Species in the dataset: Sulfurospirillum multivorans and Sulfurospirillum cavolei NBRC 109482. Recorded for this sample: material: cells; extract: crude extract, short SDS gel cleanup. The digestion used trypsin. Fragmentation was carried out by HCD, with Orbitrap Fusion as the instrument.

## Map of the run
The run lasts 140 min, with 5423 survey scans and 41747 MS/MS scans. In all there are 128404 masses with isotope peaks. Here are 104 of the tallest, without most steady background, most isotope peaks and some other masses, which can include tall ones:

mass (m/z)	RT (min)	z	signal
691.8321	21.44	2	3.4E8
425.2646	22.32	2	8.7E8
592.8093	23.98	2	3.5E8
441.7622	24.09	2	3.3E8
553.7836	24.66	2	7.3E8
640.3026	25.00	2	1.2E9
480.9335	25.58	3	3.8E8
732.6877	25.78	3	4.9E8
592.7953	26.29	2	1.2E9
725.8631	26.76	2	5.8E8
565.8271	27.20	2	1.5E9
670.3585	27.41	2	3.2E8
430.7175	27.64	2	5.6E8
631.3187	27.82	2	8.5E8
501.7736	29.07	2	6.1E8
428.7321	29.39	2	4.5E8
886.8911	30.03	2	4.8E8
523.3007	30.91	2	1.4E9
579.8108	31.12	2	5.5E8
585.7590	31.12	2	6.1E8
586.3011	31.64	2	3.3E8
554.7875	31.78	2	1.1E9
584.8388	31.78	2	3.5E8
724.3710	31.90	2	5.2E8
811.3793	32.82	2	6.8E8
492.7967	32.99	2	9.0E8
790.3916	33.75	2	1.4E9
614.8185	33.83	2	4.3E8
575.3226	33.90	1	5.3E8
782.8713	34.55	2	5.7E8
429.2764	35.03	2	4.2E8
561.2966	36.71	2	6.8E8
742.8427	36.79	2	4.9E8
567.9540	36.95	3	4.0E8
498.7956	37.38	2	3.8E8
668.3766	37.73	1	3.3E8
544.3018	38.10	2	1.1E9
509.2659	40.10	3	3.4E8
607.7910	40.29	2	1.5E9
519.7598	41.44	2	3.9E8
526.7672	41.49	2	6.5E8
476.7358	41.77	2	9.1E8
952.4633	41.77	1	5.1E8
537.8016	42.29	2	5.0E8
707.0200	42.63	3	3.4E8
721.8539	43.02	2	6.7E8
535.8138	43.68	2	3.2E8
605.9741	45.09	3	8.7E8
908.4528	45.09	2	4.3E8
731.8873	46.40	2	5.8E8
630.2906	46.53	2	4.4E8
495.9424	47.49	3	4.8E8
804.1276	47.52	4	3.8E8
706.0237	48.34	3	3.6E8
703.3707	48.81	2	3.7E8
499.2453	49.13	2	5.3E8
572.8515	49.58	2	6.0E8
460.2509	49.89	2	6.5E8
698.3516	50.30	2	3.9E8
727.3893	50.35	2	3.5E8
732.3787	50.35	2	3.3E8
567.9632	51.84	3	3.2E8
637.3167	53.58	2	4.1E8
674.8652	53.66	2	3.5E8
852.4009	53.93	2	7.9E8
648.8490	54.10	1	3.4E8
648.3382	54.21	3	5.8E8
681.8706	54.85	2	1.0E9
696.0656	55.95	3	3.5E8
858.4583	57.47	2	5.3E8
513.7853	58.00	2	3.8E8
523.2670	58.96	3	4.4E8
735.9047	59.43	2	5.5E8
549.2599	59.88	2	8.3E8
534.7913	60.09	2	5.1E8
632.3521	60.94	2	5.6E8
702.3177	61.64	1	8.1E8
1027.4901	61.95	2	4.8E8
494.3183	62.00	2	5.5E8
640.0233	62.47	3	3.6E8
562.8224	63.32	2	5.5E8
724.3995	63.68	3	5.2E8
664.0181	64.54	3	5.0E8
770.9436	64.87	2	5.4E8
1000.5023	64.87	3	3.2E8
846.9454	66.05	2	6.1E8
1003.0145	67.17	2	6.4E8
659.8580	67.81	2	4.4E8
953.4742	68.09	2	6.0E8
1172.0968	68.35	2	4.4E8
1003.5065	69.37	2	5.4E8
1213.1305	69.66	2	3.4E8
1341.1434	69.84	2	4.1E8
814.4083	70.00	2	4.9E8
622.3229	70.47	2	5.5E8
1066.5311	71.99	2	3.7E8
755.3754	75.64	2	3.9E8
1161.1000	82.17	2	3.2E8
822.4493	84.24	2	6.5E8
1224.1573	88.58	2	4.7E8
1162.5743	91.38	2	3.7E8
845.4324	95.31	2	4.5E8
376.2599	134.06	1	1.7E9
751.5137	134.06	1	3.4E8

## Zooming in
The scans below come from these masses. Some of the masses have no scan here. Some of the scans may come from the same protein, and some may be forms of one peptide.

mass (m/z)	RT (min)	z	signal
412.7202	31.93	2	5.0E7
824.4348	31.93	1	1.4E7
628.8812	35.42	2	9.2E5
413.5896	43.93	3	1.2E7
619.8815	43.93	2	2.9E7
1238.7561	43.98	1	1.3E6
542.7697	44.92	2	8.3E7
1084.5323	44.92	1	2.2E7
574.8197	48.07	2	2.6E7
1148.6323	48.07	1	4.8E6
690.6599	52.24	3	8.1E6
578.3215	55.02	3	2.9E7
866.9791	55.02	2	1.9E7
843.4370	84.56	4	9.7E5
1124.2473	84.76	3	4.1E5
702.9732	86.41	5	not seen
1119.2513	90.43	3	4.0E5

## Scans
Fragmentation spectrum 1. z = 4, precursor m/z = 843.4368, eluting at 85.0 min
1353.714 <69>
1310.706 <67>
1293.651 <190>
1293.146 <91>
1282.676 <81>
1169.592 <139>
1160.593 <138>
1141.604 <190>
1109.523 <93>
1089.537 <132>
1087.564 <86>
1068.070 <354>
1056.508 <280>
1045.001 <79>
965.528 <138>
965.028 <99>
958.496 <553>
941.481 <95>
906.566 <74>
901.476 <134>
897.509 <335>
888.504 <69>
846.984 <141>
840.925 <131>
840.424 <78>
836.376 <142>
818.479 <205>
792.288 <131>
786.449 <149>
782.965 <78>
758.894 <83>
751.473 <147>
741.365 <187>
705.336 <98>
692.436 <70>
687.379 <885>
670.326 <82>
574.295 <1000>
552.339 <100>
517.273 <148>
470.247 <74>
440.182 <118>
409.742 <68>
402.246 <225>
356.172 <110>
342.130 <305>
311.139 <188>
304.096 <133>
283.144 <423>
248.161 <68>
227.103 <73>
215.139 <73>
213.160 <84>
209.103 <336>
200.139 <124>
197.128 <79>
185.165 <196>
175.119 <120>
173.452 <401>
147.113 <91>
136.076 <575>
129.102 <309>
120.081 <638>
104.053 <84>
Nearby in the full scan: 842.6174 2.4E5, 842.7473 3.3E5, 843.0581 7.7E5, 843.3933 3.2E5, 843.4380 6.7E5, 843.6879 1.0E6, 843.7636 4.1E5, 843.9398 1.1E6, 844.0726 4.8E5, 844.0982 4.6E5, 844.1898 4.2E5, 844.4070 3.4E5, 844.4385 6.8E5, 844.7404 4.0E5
Marked peaks: y1 = 175.119 | y3 = 402.246 | y4 = 517.273 | y5 = 574.295 | y6 = 687.379 | y7 = 786.449 | y8 = 901.476 | y9 = 958.496 | y10 = 1089.537 | b2 = 200.139 | b7 = 751.473 | b15^2 = 846.984 | b16^2 = 897.509 | b19^2 = 1068.070 | b20^2 = 1141.604 | b23^2 = 1293.146 | b16-H2O^2 = 888.504 | internal-VI-CO = 185.165 | internal-PV = 197.128 | internal-VI = 213.160 | internal-EP = 227.103 | internal-MGD = 304.096 | internal-PED = 342.130 | internal-PVILE = 552.339 | immonium M = 104.053 | immonium F = 120.081 | b23^2 13C = 1293.651
Assignment: AKPVILEPIM[Oxidation]KVEVETPEDFMGDVIGDLNR (90%)
Protein: Elongation factor G (fusA, A0AA86AJA1)

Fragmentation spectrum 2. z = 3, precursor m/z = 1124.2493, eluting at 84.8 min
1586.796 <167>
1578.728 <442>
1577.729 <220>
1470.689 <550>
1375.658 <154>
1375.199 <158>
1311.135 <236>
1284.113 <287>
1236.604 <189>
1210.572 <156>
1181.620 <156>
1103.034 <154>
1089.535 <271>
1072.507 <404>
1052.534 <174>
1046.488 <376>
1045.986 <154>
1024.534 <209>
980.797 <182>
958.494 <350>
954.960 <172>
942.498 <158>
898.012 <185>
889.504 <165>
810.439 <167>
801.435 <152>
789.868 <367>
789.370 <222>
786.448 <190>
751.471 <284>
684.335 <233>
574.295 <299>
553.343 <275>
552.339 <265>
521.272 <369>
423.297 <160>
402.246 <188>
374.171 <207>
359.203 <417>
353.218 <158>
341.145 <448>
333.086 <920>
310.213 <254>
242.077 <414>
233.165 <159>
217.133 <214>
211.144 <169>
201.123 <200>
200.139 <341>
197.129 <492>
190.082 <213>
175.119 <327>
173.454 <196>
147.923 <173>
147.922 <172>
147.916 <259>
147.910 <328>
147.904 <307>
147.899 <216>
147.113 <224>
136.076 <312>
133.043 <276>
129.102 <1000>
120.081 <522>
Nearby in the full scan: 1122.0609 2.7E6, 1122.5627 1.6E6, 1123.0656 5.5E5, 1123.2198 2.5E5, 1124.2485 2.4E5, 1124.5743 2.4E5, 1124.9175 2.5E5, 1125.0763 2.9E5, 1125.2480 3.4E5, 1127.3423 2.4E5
Same neutral mass as scan 1, at another charge and at about the same time. Recurring here: scan 1's b2, b7, y1, y3, y5, y7, y9 and y10.
Marked peaks: y1 = 175.119 | y3 = 402.246 | y5 = 574.295 | y7 = 786.448 | y9 = 958.494 | y10 = 1089.535 | y11 = 1236.604 | y14 = 1577.729 | y14^2 = 789.370 | b2 = 200.139 | b7 = 751.471 | y10-NH3 = 1072.507 | internal-PVI = 310.213 | internal-PVIL = 423.297 | internal-PVILE = 552.339 | immonium F = 120.081 | y14^2 13C = 789.868
Assignment: AKPVILEPIM[Oxidation]KVEVETPEDFMGDVIGDLNR (90%)
Protein: Elongation factor G (fusA, A0AA86AJA1)

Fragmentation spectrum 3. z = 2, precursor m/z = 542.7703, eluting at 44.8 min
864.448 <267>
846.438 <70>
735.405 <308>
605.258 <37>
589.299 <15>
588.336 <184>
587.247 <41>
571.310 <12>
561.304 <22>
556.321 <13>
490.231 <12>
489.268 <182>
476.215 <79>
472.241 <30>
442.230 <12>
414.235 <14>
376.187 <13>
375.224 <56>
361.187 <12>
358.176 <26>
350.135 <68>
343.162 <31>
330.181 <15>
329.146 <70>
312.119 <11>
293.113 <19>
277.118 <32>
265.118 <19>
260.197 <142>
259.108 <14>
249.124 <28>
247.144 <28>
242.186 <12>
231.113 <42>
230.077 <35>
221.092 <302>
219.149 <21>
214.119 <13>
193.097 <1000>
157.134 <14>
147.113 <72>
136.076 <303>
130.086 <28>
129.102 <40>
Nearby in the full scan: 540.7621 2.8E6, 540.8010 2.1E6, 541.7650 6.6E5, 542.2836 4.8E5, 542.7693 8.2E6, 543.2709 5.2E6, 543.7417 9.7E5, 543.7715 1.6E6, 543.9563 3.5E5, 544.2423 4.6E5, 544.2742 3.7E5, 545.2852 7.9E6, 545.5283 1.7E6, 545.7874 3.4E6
Marked peaks: y1 = 147.113 | y2 = 260.197 | y3 = 375.224 | y4 = 489.268 | y5 = 588.336 | y6 = 735.405 | y7 = 864.448 | b2 = 221.092 | b3 = 350.135 | y1-H2O = 129.102 | y1-NH3 = 130.086 | y2-H2O = 242.186 | y4-NH3 = 472.241 | y5-NH3 = 571.310 | y7-H2O = 846.438 | a2 = 193.097 | internal-VN = 214.119 | internal-FV-CO = 219.149 | internal-ND = 230.077 | internal-FV = 247.144 | internal-EF-CO = 249.124 | internal-EF-H2O = 259.108 | internal-YE-CO = 265.118 | internal-EF = 277.118 | internal-YE = 293.113 | internal-VND = 329.146 | internal-NDI = 343.162 | internal-EFV-H2O = 358.176 | internal-FVN = 361.187 | internal-EFV = 376.187 | internal-VNDI = 442.230 | internal-FVND = 476.215 | internal-EFVN = 490.231 | immonium Y = 136.076
Assignment: GYEFVNDIK (99%)
Protein: Elongation factor G (fusA, A0AA86AJA1)

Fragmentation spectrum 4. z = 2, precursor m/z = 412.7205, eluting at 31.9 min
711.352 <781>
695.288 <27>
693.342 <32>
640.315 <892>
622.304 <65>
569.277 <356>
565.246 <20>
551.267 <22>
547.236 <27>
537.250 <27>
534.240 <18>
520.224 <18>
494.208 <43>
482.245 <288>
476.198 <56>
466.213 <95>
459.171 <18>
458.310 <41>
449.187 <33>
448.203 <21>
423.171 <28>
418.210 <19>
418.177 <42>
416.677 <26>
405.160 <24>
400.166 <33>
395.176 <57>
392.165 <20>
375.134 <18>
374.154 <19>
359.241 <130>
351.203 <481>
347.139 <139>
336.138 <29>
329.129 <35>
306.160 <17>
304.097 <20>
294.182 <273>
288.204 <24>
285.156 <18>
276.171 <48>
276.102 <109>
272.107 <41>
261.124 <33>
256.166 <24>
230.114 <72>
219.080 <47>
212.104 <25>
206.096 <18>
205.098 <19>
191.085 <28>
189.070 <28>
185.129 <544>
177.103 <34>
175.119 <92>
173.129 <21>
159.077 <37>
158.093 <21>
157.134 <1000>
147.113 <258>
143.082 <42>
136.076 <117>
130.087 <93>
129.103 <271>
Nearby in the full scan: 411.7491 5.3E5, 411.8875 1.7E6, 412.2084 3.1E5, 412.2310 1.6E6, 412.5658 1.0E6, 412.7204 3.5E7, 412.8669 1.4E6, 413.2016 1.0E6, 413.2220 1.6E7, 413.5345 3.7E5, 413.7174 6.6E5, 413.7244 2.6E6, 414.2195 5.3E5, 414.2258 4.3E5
Marked peaks: y1 = 147.113 | y2 = 294.182 | y3 = 351.203 | y4 = 482.245 | y5 = 569.277 | y6 = 640.315 | y7 = 711.352 | b2 = 185.129 | b3 = 256.166 | y1-H2O = 129.103 | y1-NH3 = 130.087 | y2-H2O = 276.171 | y5-H2O = 551.267 | y6-H2O = 622.304 | y7-H2O = 693.342 | a2 = 157.134 | internal-AA = 143.082 | internal-AS = 159.077 | internal-GF-CO = 177.103 | internal-MG = 189.070 | internal-SM-CO = 191.085 | internal-GF = 205.098 | internal-AAS-H2O = 212.104 | internal-SM = 219.080 | internal-AAS = 230.114 | internal-SMG = 276.102 | internal-MGF = 336.138 | internal-ASMG = 347.139 | internal-SMGF = 423.171
Assignment: LAASMGFK (99%)
Protein: Elongation factor G (fusA, A0AA86AJA1)

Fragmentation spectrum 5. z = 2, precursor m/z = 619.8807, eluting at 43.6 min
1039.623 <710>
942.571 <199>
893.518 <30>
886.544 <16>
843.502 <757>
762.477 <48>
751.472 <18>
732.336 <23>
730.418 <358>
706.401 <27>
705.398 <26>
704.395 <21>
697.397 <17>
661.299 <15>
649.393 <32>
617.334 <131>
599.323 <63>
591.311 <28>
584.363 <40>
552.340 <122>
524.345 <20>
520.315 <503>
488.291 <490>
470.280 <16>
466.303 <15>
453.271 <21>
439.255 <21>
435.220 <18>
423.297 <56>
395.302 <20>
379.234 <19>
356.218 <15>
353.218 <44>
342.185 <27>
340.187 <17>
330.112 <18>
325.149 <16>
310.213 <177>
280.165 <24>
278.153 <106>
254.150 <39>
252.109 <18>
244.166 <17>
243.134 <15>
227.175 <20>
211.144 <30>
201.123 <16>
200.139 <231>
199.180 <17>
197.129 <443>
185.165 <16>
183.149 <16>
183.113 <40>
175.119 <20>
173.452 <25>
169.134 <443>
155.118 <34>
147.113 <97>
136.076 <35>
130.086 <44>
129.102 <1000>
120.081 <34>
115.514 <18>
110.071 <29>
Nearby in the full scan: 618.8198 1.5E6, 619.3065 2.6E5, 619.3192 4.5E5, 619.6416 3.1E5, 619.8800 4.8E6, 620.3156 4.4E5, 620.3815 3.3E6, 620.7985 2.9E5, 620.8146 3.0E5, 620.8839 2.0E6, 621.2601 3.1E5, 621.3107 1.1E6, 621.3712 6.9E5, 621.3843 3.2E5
Marked peaks: y1 = 147.113 | y2 = 278.153 | y4 = 488.291 | y5 = 617.334 | y6 = 730.418 | y7 = 843.502 | y8 = 942.571 | y9 = 1039.623 | y9^2 = 520.315 | y10^2 = 584.363 | b2 = 200.139 | b7 = 751.472 | y1-H2O = 129.102 | y1-NH3 = 130.086 | y4-H2O = 470.280 | y5-H2O = 599.323 | b2-NH3 = 183.113 | b3-NH3 = 280.165 | b4-NH3 = 379.234 | internal-PV-CO = 169.134 | internal-PI-CO = 183.149 | internal-PV = 197.129 | internal-IL-CO = 199.180 | internal-PI = 211.144 | internal-IL = 227.175 | internal-LE = 243.134 | internal-PVI = 310.213 | internal-LEP = 340.187 | internal-PIM = 342.185 | internal-ILE = 356.218 | internal-PVIL = 423.297 | internal-ILEP = 453.271 | internal-PVILE = 552.340 | internal-PVILEP = 649.393
Assignment: AKPVILEPIMK (99%)
Protein: Elongation factor G (fusA, A0AA86AJA1)

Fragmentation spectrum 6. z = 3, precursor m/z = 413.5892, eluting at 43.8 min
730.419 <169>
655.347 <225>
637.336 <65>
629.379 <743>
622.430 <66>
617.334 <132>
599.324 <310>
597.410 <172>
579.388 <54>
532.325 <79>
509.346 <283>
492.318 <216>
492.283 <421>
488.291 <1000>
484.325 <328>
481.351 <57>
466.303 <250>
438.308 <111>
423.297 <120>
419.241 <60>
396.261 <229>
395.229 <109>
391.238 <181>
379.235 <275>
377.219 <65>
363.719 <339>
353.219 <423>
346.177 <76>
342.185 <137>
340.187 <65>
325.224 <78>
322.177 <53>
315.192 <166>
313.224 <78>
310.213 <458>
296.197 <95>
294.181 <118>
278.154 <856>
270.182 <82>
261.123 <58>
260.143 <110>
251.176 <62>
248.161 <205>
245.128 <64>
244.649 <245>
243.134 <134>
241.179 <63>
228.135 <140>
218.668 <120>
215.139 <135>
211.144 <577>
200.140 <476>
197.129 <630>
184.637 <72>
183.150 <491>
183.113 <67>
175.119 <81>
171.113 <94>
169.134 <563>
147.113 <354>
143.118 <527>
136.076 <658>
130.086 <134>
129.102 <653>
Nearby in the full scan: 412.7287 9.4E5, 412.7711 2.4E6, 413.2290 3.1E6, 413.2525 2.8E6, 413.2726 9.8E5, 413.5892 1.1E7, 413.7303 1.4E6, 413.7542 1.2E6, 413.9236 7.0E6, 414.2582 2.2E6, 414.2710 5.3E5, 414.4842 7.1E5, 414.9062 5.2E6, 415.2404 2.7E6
The same neutral mass as scan 5, in a different charge state and at about the same time. Shared peaks include that scan's b2, y1, y2, y4, y5 and y6.
Marked peaks: y1 = 147.113 | y2 = 278.154 | y3 = 391.238 | y4 = 488.291 | y4^2 = 244.649 | y5 = 617.334 | y6 = 730.419 | b2 = 200.140 | b4 = 396.261 | b5 = 509.346 | b6 = 622.430 | y1-H2O = 129.102 | y1-NH3 = 130.086 | y2-H2O = 260.143 | y5-H2O = 599.324 | b2-NH3 = 183.113 | b4-NH3 = 379.235 | b5-NH3 = 492.318 | a5 = 481.351 | internal-PVI = 310.213 | internal-LEP-H2O = 322.177 | internal-KPV = 325.224 | internal-LEP = 340.187 | internal-PIM = 342.185 | internal-PVIL = 423.297 | internal-KPVI = 438.308
Assignment: AKPVILEPIMK (99%)
Protein: Elongation factor G (fusA, A0AA86AJA1)

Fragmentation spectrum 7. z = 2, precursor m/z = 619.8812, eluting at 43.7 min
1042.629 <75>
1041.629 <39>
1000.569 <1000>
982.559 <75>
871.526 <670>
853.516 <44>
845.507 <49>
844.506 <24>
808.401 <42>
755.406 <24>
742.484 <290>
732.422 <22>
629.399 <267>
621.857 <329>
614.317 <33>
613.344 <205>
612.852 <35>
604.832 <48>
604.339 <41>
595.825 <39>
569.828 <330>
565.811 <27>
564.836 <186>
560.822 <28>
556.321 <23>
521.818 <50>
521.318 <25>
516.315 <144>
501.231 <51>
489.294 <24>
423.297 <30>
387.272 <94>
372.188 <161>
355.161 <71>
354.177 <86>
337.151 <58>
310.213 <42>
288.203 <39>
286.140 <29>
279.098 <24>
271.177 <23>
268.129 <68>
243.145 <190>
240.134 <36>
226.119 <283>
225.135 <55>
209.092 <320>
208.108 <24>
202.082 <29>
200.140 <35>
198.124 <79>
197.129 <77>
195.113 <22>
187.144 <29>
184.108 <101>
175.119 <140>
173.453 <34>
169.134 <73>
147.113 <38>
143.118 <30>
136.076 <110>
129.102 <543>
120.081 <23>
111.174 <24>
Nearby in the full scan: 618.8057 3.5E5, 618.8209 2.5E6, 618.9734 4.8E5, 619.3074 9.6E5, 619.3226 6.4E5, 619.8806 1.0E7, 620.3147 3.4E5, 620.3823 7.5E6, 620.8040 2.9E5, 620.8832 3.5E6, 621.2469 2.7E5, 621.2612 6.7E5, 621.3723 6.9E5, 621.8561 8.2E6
Marked peaks: y1 = 147.113 | b2 = 200.140 | y1-H2O = 129.102
Assignment: AKPVILEPIMK (60%)
Protein: Elongation factor G (fusA, A0AA86AJA1), if the peptide is right

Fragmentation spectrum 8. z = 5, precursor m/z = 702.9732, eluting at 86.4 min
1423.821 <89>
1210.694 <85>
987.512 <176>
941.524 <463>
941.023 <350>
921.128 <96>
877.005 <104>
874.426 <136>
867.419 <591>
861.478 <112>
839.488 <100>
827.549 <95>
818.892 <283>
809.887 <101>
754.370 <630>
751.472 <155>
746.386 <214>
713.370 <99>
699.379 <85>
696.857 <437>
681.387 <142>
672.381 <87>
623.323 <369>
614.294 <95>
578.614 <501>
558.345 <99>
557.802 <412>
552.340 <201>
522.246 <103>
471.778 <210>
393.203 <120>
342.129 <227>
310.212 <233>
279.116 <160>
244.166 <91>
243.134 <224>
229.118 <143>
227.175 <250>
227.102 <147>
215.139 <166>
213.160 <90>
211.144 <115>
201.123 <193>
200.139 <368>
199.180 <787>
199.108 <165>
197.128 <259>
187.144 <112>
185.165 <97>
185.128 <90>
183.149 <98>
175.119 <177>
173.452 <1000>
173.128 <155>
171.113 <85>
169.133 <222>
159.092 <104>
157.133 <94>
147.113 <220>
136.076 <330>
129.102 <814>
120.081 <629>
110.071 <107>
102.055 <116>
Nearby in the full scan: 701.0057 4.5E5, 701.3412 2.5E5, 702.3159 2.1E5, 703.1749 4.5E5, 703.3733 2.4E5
Relative to scan 2, this peptide measures about 140.10 Da heavier. Recurring here: that scan's b2, b7 and y1.
Marked peaks: y1 = 175.119 | y4 = 558.345 | y8^2 = 471.778 | y10^2 = 557.802 | y11^2 = 623.323 | y12^2 = 696.857 | y13^2 = 754.370 | y14^2 = 818.892 | y15^2 = 867.419 | y15^3 = 578.614 | b2 = 200.139 | b7 = 751.472 | y6-NH3 = 713.370 | y14-H2O^2 = 809.887 | internal-PVI = 310.212 | internal-PED = 342.129 | internal-PVILE = 552.340 | immonium E = 102.055 | immonium F = 120.081
Assignment: AKPVILEPIMKVEVETPEDFMGDVIGDLNRR (90%)
Protein: Elongation factor G (fusA, A0AA86AJA1)

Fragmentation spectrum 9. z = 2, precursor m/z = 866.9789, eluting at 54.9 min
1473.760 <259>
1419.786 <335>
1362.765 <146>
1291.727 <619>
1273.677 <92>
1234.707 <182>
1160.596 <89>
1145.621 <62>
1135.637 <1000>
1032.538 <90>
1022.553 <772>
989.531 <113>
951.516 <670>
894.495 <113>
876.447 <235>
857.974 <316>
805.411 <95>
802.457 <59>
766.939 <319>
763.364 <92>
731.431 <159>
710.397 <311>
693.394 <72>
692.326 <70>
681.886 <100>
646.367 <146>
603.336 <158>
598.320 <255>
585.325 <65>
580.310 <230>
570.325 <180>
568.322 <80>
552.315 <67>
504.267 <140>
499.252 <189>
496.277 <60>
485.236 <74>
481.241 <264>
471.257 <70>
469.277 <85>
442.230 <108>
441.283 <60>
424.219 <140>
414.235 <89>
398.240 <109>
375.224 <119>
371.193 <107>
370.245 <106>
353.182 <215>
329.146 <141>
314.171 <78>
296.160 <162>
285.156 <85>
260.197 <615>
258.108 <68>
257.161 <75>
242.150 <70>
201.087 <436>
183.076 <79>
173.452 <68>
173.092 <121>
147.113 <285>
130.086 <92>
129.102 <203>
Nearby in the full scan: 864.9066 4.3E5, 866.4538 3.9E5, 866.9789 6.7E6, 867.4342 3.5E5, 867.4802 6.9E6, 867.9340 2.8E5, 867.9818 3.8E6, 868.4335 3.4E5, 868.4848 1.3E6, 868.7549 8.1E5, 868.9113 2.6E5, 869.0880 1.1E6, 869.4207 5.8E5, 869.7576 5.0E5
Marked peaks: y1 = 147.113 | y2 = 260.197 | y3 = 375.224 | y4 = 504.267 | y5 = 603.336 | y6 = 731.431 | y7 = 894.495 | y8 = 951.516 | y9 = 1022.553 | y10 = 1135.637 | y10^2 = 568.322 | y11 = 1234.707 | y12 = 1291.727 | y12^2 = 646.367 | y13 = 1362.765 | y13^2 = 681.886 | y14 = 1419.786 | y14^2 = 710.397 | y15^2 = 766.939 | y16^2 = 802.457 | b2 = 201.087 | b3 = 314.171 | b4 = 371.193 | b5 = 442.230 | b6 = 499.252 | b7 = 598.320 | b15 = 1473.760 | y1-H2O = 129.102 | y1-NH3 = 130.086 | y5-H2O = 585.325 | b2-H2O = 183.076 | b3-H2O = 296.160 | b4-H2O = 353.182 | b5-H2O = 424.219 | b6-H2O = 481.241 | b7-H2O = 580.310 | b8-H2O = 693.394 | a2 = 173.092 | a5 = 414.235 | a6 = 471.257 | a7 = 570.325 | precursor-H2O^2 = 857.974 | internal-ALG = 242.150 | internal-GAGV = 285.156
Assignment: EALGAGVLAGYKVEDIK (99%)
Protein: Elongation factor G (fusA, A0AA86AJA1)

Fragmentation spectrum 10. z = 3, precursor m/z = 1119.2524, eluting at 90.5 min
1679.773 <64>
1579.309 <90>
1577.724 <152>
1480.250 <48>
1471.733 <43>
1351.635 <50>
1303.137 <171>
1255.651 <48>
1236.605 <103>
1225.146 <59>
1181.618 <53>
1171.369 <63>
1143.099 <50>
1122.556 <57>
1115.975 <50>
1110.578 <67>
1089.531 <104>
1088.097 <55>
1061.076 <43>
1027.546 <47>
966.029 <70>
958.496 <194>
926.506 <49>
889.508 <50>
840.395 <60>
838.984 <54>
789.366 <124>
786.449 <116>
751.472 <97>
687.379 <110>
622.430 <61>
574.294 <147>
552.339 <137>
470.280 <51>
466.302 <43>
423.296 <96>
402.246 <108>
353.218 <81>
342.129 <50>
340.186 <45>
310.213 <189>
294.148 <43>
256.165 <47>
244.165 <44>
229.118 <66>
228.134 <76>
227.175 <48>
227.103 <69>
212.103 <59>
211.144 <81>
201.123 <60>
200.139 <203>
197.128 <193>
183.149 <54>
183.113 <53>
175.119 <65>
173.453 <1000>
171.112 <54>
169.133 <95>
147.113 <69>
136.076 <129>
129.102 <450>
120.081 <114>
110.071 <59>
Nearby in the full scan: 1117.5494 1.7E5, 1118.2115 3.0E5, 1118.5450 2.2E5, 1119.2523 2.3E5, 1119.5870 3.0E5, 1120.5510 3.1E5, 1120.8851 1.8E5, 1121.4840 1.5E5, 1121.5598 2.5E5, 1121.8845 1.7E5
Marked peaks: y1 = 175.119 | y3 = 402.246 | y5 = 574.294 | y6 = 687.379 | y7 = 786.449 | y9 = 958.496 | y10 = 1089.531 | y11 = 1236.605 | y12 = 1351.635 | y14 = 1577.724 | y14^2 = 789.366 | y26^2 = 1480.250 | b2 = 200.139 | b6 = 622.430 | b7 = 751.472 | b15^2 = 838.984 | b16^2 = 889.508 | y26-NH3^2 = 1471.733 | b2-NH3 = 183.113 | internal-PVI = 310.213 | internal-LEP = 340.186 | internal-PED = 342.129 | internal-PVIL = 423.296 | internal-PIMK = 470.280 | internal-PVILE = 552.339 | immonium F = 120.081
Assignment: AKPVILEPIMKVEVETPEDFMGDVIGDLNR at M+1 (99%)
Protein: Elongation factor G (fusA, A0AA86AJA1)

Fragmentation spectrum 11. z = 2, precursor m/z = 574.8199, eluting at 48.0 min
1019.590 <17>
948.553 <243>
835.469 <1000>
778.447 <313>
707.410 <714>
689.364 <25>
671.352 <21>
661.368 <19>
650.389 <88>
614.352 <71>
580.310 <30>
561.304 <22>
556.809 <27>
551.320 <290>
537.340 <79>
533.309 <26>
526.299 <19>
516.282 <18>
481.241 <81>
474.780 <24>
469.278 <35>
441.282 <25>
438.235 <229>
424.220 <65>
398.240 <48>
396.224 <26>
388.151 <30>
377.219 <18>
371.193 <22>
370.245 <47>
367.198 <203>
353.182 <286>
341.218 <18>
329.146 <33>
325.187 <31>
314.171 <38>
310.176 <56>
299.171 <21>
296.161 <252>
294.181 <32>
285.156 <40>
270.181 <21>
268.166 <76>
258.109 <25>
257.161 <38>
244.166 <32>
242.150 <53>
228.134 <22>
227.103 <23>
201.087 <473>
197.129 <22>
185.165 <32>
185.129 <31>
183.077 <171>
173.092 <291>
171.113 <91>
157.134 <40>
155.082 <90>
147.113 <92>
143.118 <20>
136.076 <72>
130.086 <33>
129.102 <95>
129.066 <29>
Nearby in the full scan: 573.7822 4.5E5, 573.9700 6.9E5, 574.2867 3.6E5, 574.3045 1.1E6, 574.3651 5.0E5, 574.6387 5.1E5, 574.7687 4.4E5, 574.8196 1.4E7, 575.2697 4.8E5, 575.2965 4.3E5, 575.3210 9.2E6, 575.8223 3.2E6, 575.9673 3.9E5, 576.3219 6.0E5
Against scan 9, the neutral mass is about 584.32 Da lighter. The peaks in common include that scan's b2, b3, b4 and y1. Moved by the same mass: scan 9's y7 to 310.176 (y2 here), y8 to 367.198 (y3 here), y9 to 438.235 (y4 here), y10 to 551.320 (y5 here), y11 to 650.389 (y6 here).
Marked peaks: y1 = 147.113 | y2 = 310.176 | y3 = 367.198 | y4 = 438.235 | y5 = 551.320 | y6 = 650.389 | y7 = 707.410 | y8 = 778.447 | y9 = 835.469 | y10 = 948.553 | y10^2 = 474.780 | y11 = 1019.590 | b2 = 201.087 | b3 = 314.171 | b4 = 371.193 | y1-H2O = 129.102 | y1-NH3 = 130.086 | b2-H2O = 183.077 | b3-H2O = 296.161 | b4-H2O = 353.182 | b5-H2O = 424.220 | b6-H2O = 481.241 | b7-H2O = 580.310 | a2 = 173.092 | internal-GA = 129.066 | internal-LG-CO = 143.118 | internal-AL-CO = 157.134 | internal-LG = 171.113 | internal-AL = 185.129 | internal-AGV = 228.134 | internal-ALG = 242.150 | internal-GVL = 270.181 | internal-GAGV = 285.156 | internal-LGAG = 299.171 | internal-AGVL = 341.218 | immonium Y = 136.076
Assignment: EALGAGVLAGYK (99%)
Protein: Elongation factor G (fusA, A0AA86AJA1)

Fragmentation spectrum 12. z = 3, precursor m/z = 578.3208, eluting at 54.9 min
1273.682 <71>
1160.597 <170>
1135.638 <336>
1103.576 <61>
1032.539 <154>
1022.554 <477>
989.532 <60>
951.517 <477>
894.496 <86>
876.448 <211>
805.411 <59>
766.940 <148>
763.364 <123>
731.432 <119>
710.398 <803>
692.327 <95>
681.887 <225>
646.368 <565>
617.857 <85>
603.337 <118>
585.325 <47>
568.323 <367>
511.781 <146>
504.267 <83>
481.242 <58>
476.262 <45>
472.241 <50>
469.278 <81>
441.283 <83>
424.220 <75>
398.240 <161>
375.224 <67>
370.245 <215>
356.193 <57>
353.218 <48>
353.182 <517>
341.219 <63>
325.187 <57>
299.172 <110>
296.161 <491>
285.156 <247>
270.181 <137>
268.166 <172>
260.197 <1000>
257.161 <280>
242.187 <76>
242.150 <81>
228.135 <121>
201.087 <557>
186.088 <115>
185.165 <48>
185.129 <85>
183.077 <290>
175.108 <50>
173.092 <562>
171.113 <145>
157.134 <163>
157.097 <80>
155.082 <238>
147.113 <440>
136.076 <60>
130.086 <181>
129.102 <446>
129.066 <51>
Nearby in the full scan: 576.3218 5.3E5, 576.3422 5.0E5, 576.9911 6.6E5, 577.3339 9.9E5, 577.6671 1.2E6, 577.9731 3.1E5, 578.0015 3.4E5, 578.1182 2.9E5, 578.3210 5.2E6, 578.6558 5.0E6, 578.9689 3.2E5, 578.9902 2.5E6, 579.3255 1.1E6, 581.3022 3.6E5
Same neutral mass as scan 9, in a different charge state and at about the same time. Shared peaks include scan 9's y8, y9, y10, y10^2, y12^2, y13^2, y14^2 and y15^2.
Marked peaks: y1 = 147.113 | y2 = 260.197 | y3 = 375.224 | y4 = 504.267 | y5 = 603.337 | y6 = 731.432 | y7 = 894.496 | y8 = 951.517 | y8^2 = 476.262 | y9 = 1022.554 | y9^2 = 511.781 | y10 = 1135.638 | y10^2 = 568.323 | y11^2 = 617.857 | y12^2 = 646.368 | y13^2 = 681.887 | y14^2 = 710.398 | y15^2 = 766.940 | b2 = 201.087 | y1-H2O = 129.102 | y1-NH3 = 130.086 | y2-H2O = 242.187 | y5-H2O = 585.325 | b2-H2O = 183.077 | b3-H2O = 296.161 | b4-H2O = 353.182 | b5-H2O = 424.220 | b6-H2O = 481.242 | a2 = 173.092 | internal-GA = 129.066 | internal-GV = 157.097 | internal-AL-CO = 157.134 | internal-LG = 171.113 | internal-AL = 185.129 | internal-GAG = 186.088 | internal-AGV = 228.135 | internal-ALG = 242.150 | internal-GVL = 270.181 | internal-GAGV = 285.156 | internal-LGAG = 299.172 | internal-AGVL = 341.219 | internal-KVED = 472.241 | immonium Y = 136.076
Assignment: EALGAGVLAGYKVEDIK (99%)
Protein: Elongation factor G (fusA, A0AA86AJA1)

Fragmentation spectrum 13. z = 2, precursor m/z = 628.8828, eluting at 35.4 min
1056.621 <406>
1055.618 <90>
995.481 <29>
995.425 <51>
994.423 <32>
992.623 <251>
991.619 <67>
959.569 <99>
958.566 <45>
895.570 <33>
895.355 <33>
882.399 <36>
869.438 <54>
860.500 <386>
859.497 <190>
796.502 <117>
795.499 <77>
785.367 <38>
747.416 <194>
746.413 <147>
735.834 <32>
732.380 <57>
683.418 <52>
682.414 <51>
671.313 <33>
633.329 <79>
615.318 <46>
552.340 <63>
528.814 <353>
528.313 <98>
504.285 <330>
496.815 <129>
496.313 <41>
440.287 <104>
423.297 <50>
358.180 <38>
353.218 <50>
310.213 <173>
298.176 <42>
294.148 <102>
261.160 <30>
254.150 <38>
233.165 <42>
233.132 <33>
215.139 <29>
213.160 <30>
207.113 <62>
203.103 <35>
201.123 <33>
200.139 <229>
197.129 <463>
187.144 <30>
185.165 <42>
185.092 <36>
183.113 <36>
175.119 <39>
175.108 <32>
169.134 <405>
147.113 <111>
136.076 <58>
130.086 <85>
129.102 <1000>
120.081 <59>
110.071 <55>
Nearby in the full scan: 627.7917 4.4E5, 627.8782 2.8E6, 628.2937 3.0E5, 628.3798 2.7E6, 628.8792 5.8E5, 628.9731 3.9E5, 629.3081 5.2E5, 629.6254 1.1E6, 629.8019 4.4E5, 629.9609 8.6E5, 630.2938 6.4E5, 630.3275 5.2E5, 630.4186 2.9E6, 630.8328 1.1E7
Marked peaks: y1 = 147.113 | y2 = 294.148 | y4 = 504.285 | y5 = 633.329 | y6 = 746.413 | y7 = 859.497 | y8 = 958.566 | y9 = 1055.618 | y9^2 = 528.313 | b2 = 200.139 | y1-H2O = 129.102 | y1-NH3 = 130.086 | y4-CH4SO = 440.287 | y5-H2O = 615.318 | y6-CH4SO = 682.414 | y7-CH4SO = 795.499 | y9-CH4SO = 991.619 | y9-CH4SO^2 = 496.313 | b2-NH3 = 183.113 | internal-PVI = 310.213 | internal-PIM[Oxidation] = 358.180 | internal-PVIL = 423.297 | internal-PVILE = 552.340 | y9-CH4SO^2 13C = 496.815 | y9^2 13C = 528.814 | y6-CH4SO 13C = 683.418 | y6 13C = 747.416 | y7-CH4SO 13C = 796.502 | y7 13C = 860.500 | y8 13C = 959.569 | y9-CH4SO 13C = 992.623 | y9 13C = 1056.621
Assignment: AKPVILEPIM[Oxidation]K at M+2 (99%)
Protein: Elongation factor G (fusA, A0AA86AJA1)

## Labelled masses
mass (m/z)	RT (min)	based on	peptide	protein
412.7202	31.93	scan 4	LAASMGFK	fusA
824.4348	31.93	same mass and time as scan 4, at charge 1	LAASMGFK	fusA
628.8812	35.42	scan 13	AKPVILEPIM[Oxidation]K at M+2	fusA
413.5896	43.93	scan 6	AKPVILEPIMK	fusA
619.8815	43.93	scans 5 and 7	AKPVILEPIMK	fusA
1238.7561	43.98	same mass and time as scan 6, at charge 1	AKPVILEPIMK	fusA
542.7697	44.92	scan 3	GYEFVNDIK	fusA
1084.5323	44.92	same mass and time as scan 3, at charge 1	GYEFVNDIK	fusA
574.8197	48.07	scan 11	EALGAGVLAGYK	fusA
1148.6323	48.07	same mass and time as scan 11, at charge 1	EALGAGVLAGYK	fusA
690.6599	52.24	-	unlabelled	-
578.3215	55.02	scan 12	EALGAGVLAGYKVEDIK	fusA
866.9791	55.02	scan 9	EALGAGVLAGYKVEDIK	fusA
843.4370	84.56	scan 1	AKPVILEPIM[Oxidation]KVEVETPEDFMGDVIGDLNR	fusA
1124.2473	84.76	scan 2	AKPVILEPIM[Oxidation]KVEVETPEDFMGDVIGDLNR	fusA
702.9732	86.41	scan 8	AKPVILEPIMKVEVETPEDFMGDVIGDLNRR	fusA
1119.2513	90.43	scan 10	AKPVILEPIMKVEVETPEDFMGDVIGDLNR at M+1	fusA

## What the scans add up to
- Scans 1, 2, 3, 4, 5, 6, 8, 9, 10, 11, 12 and 13: 7 peptides of Elongation factor G (fusA, A0AA86AJA1). These scans cover residues 521-529, 547-563, 583-590 and 596-626 of its 692 residues. Scan 7 may belong here too.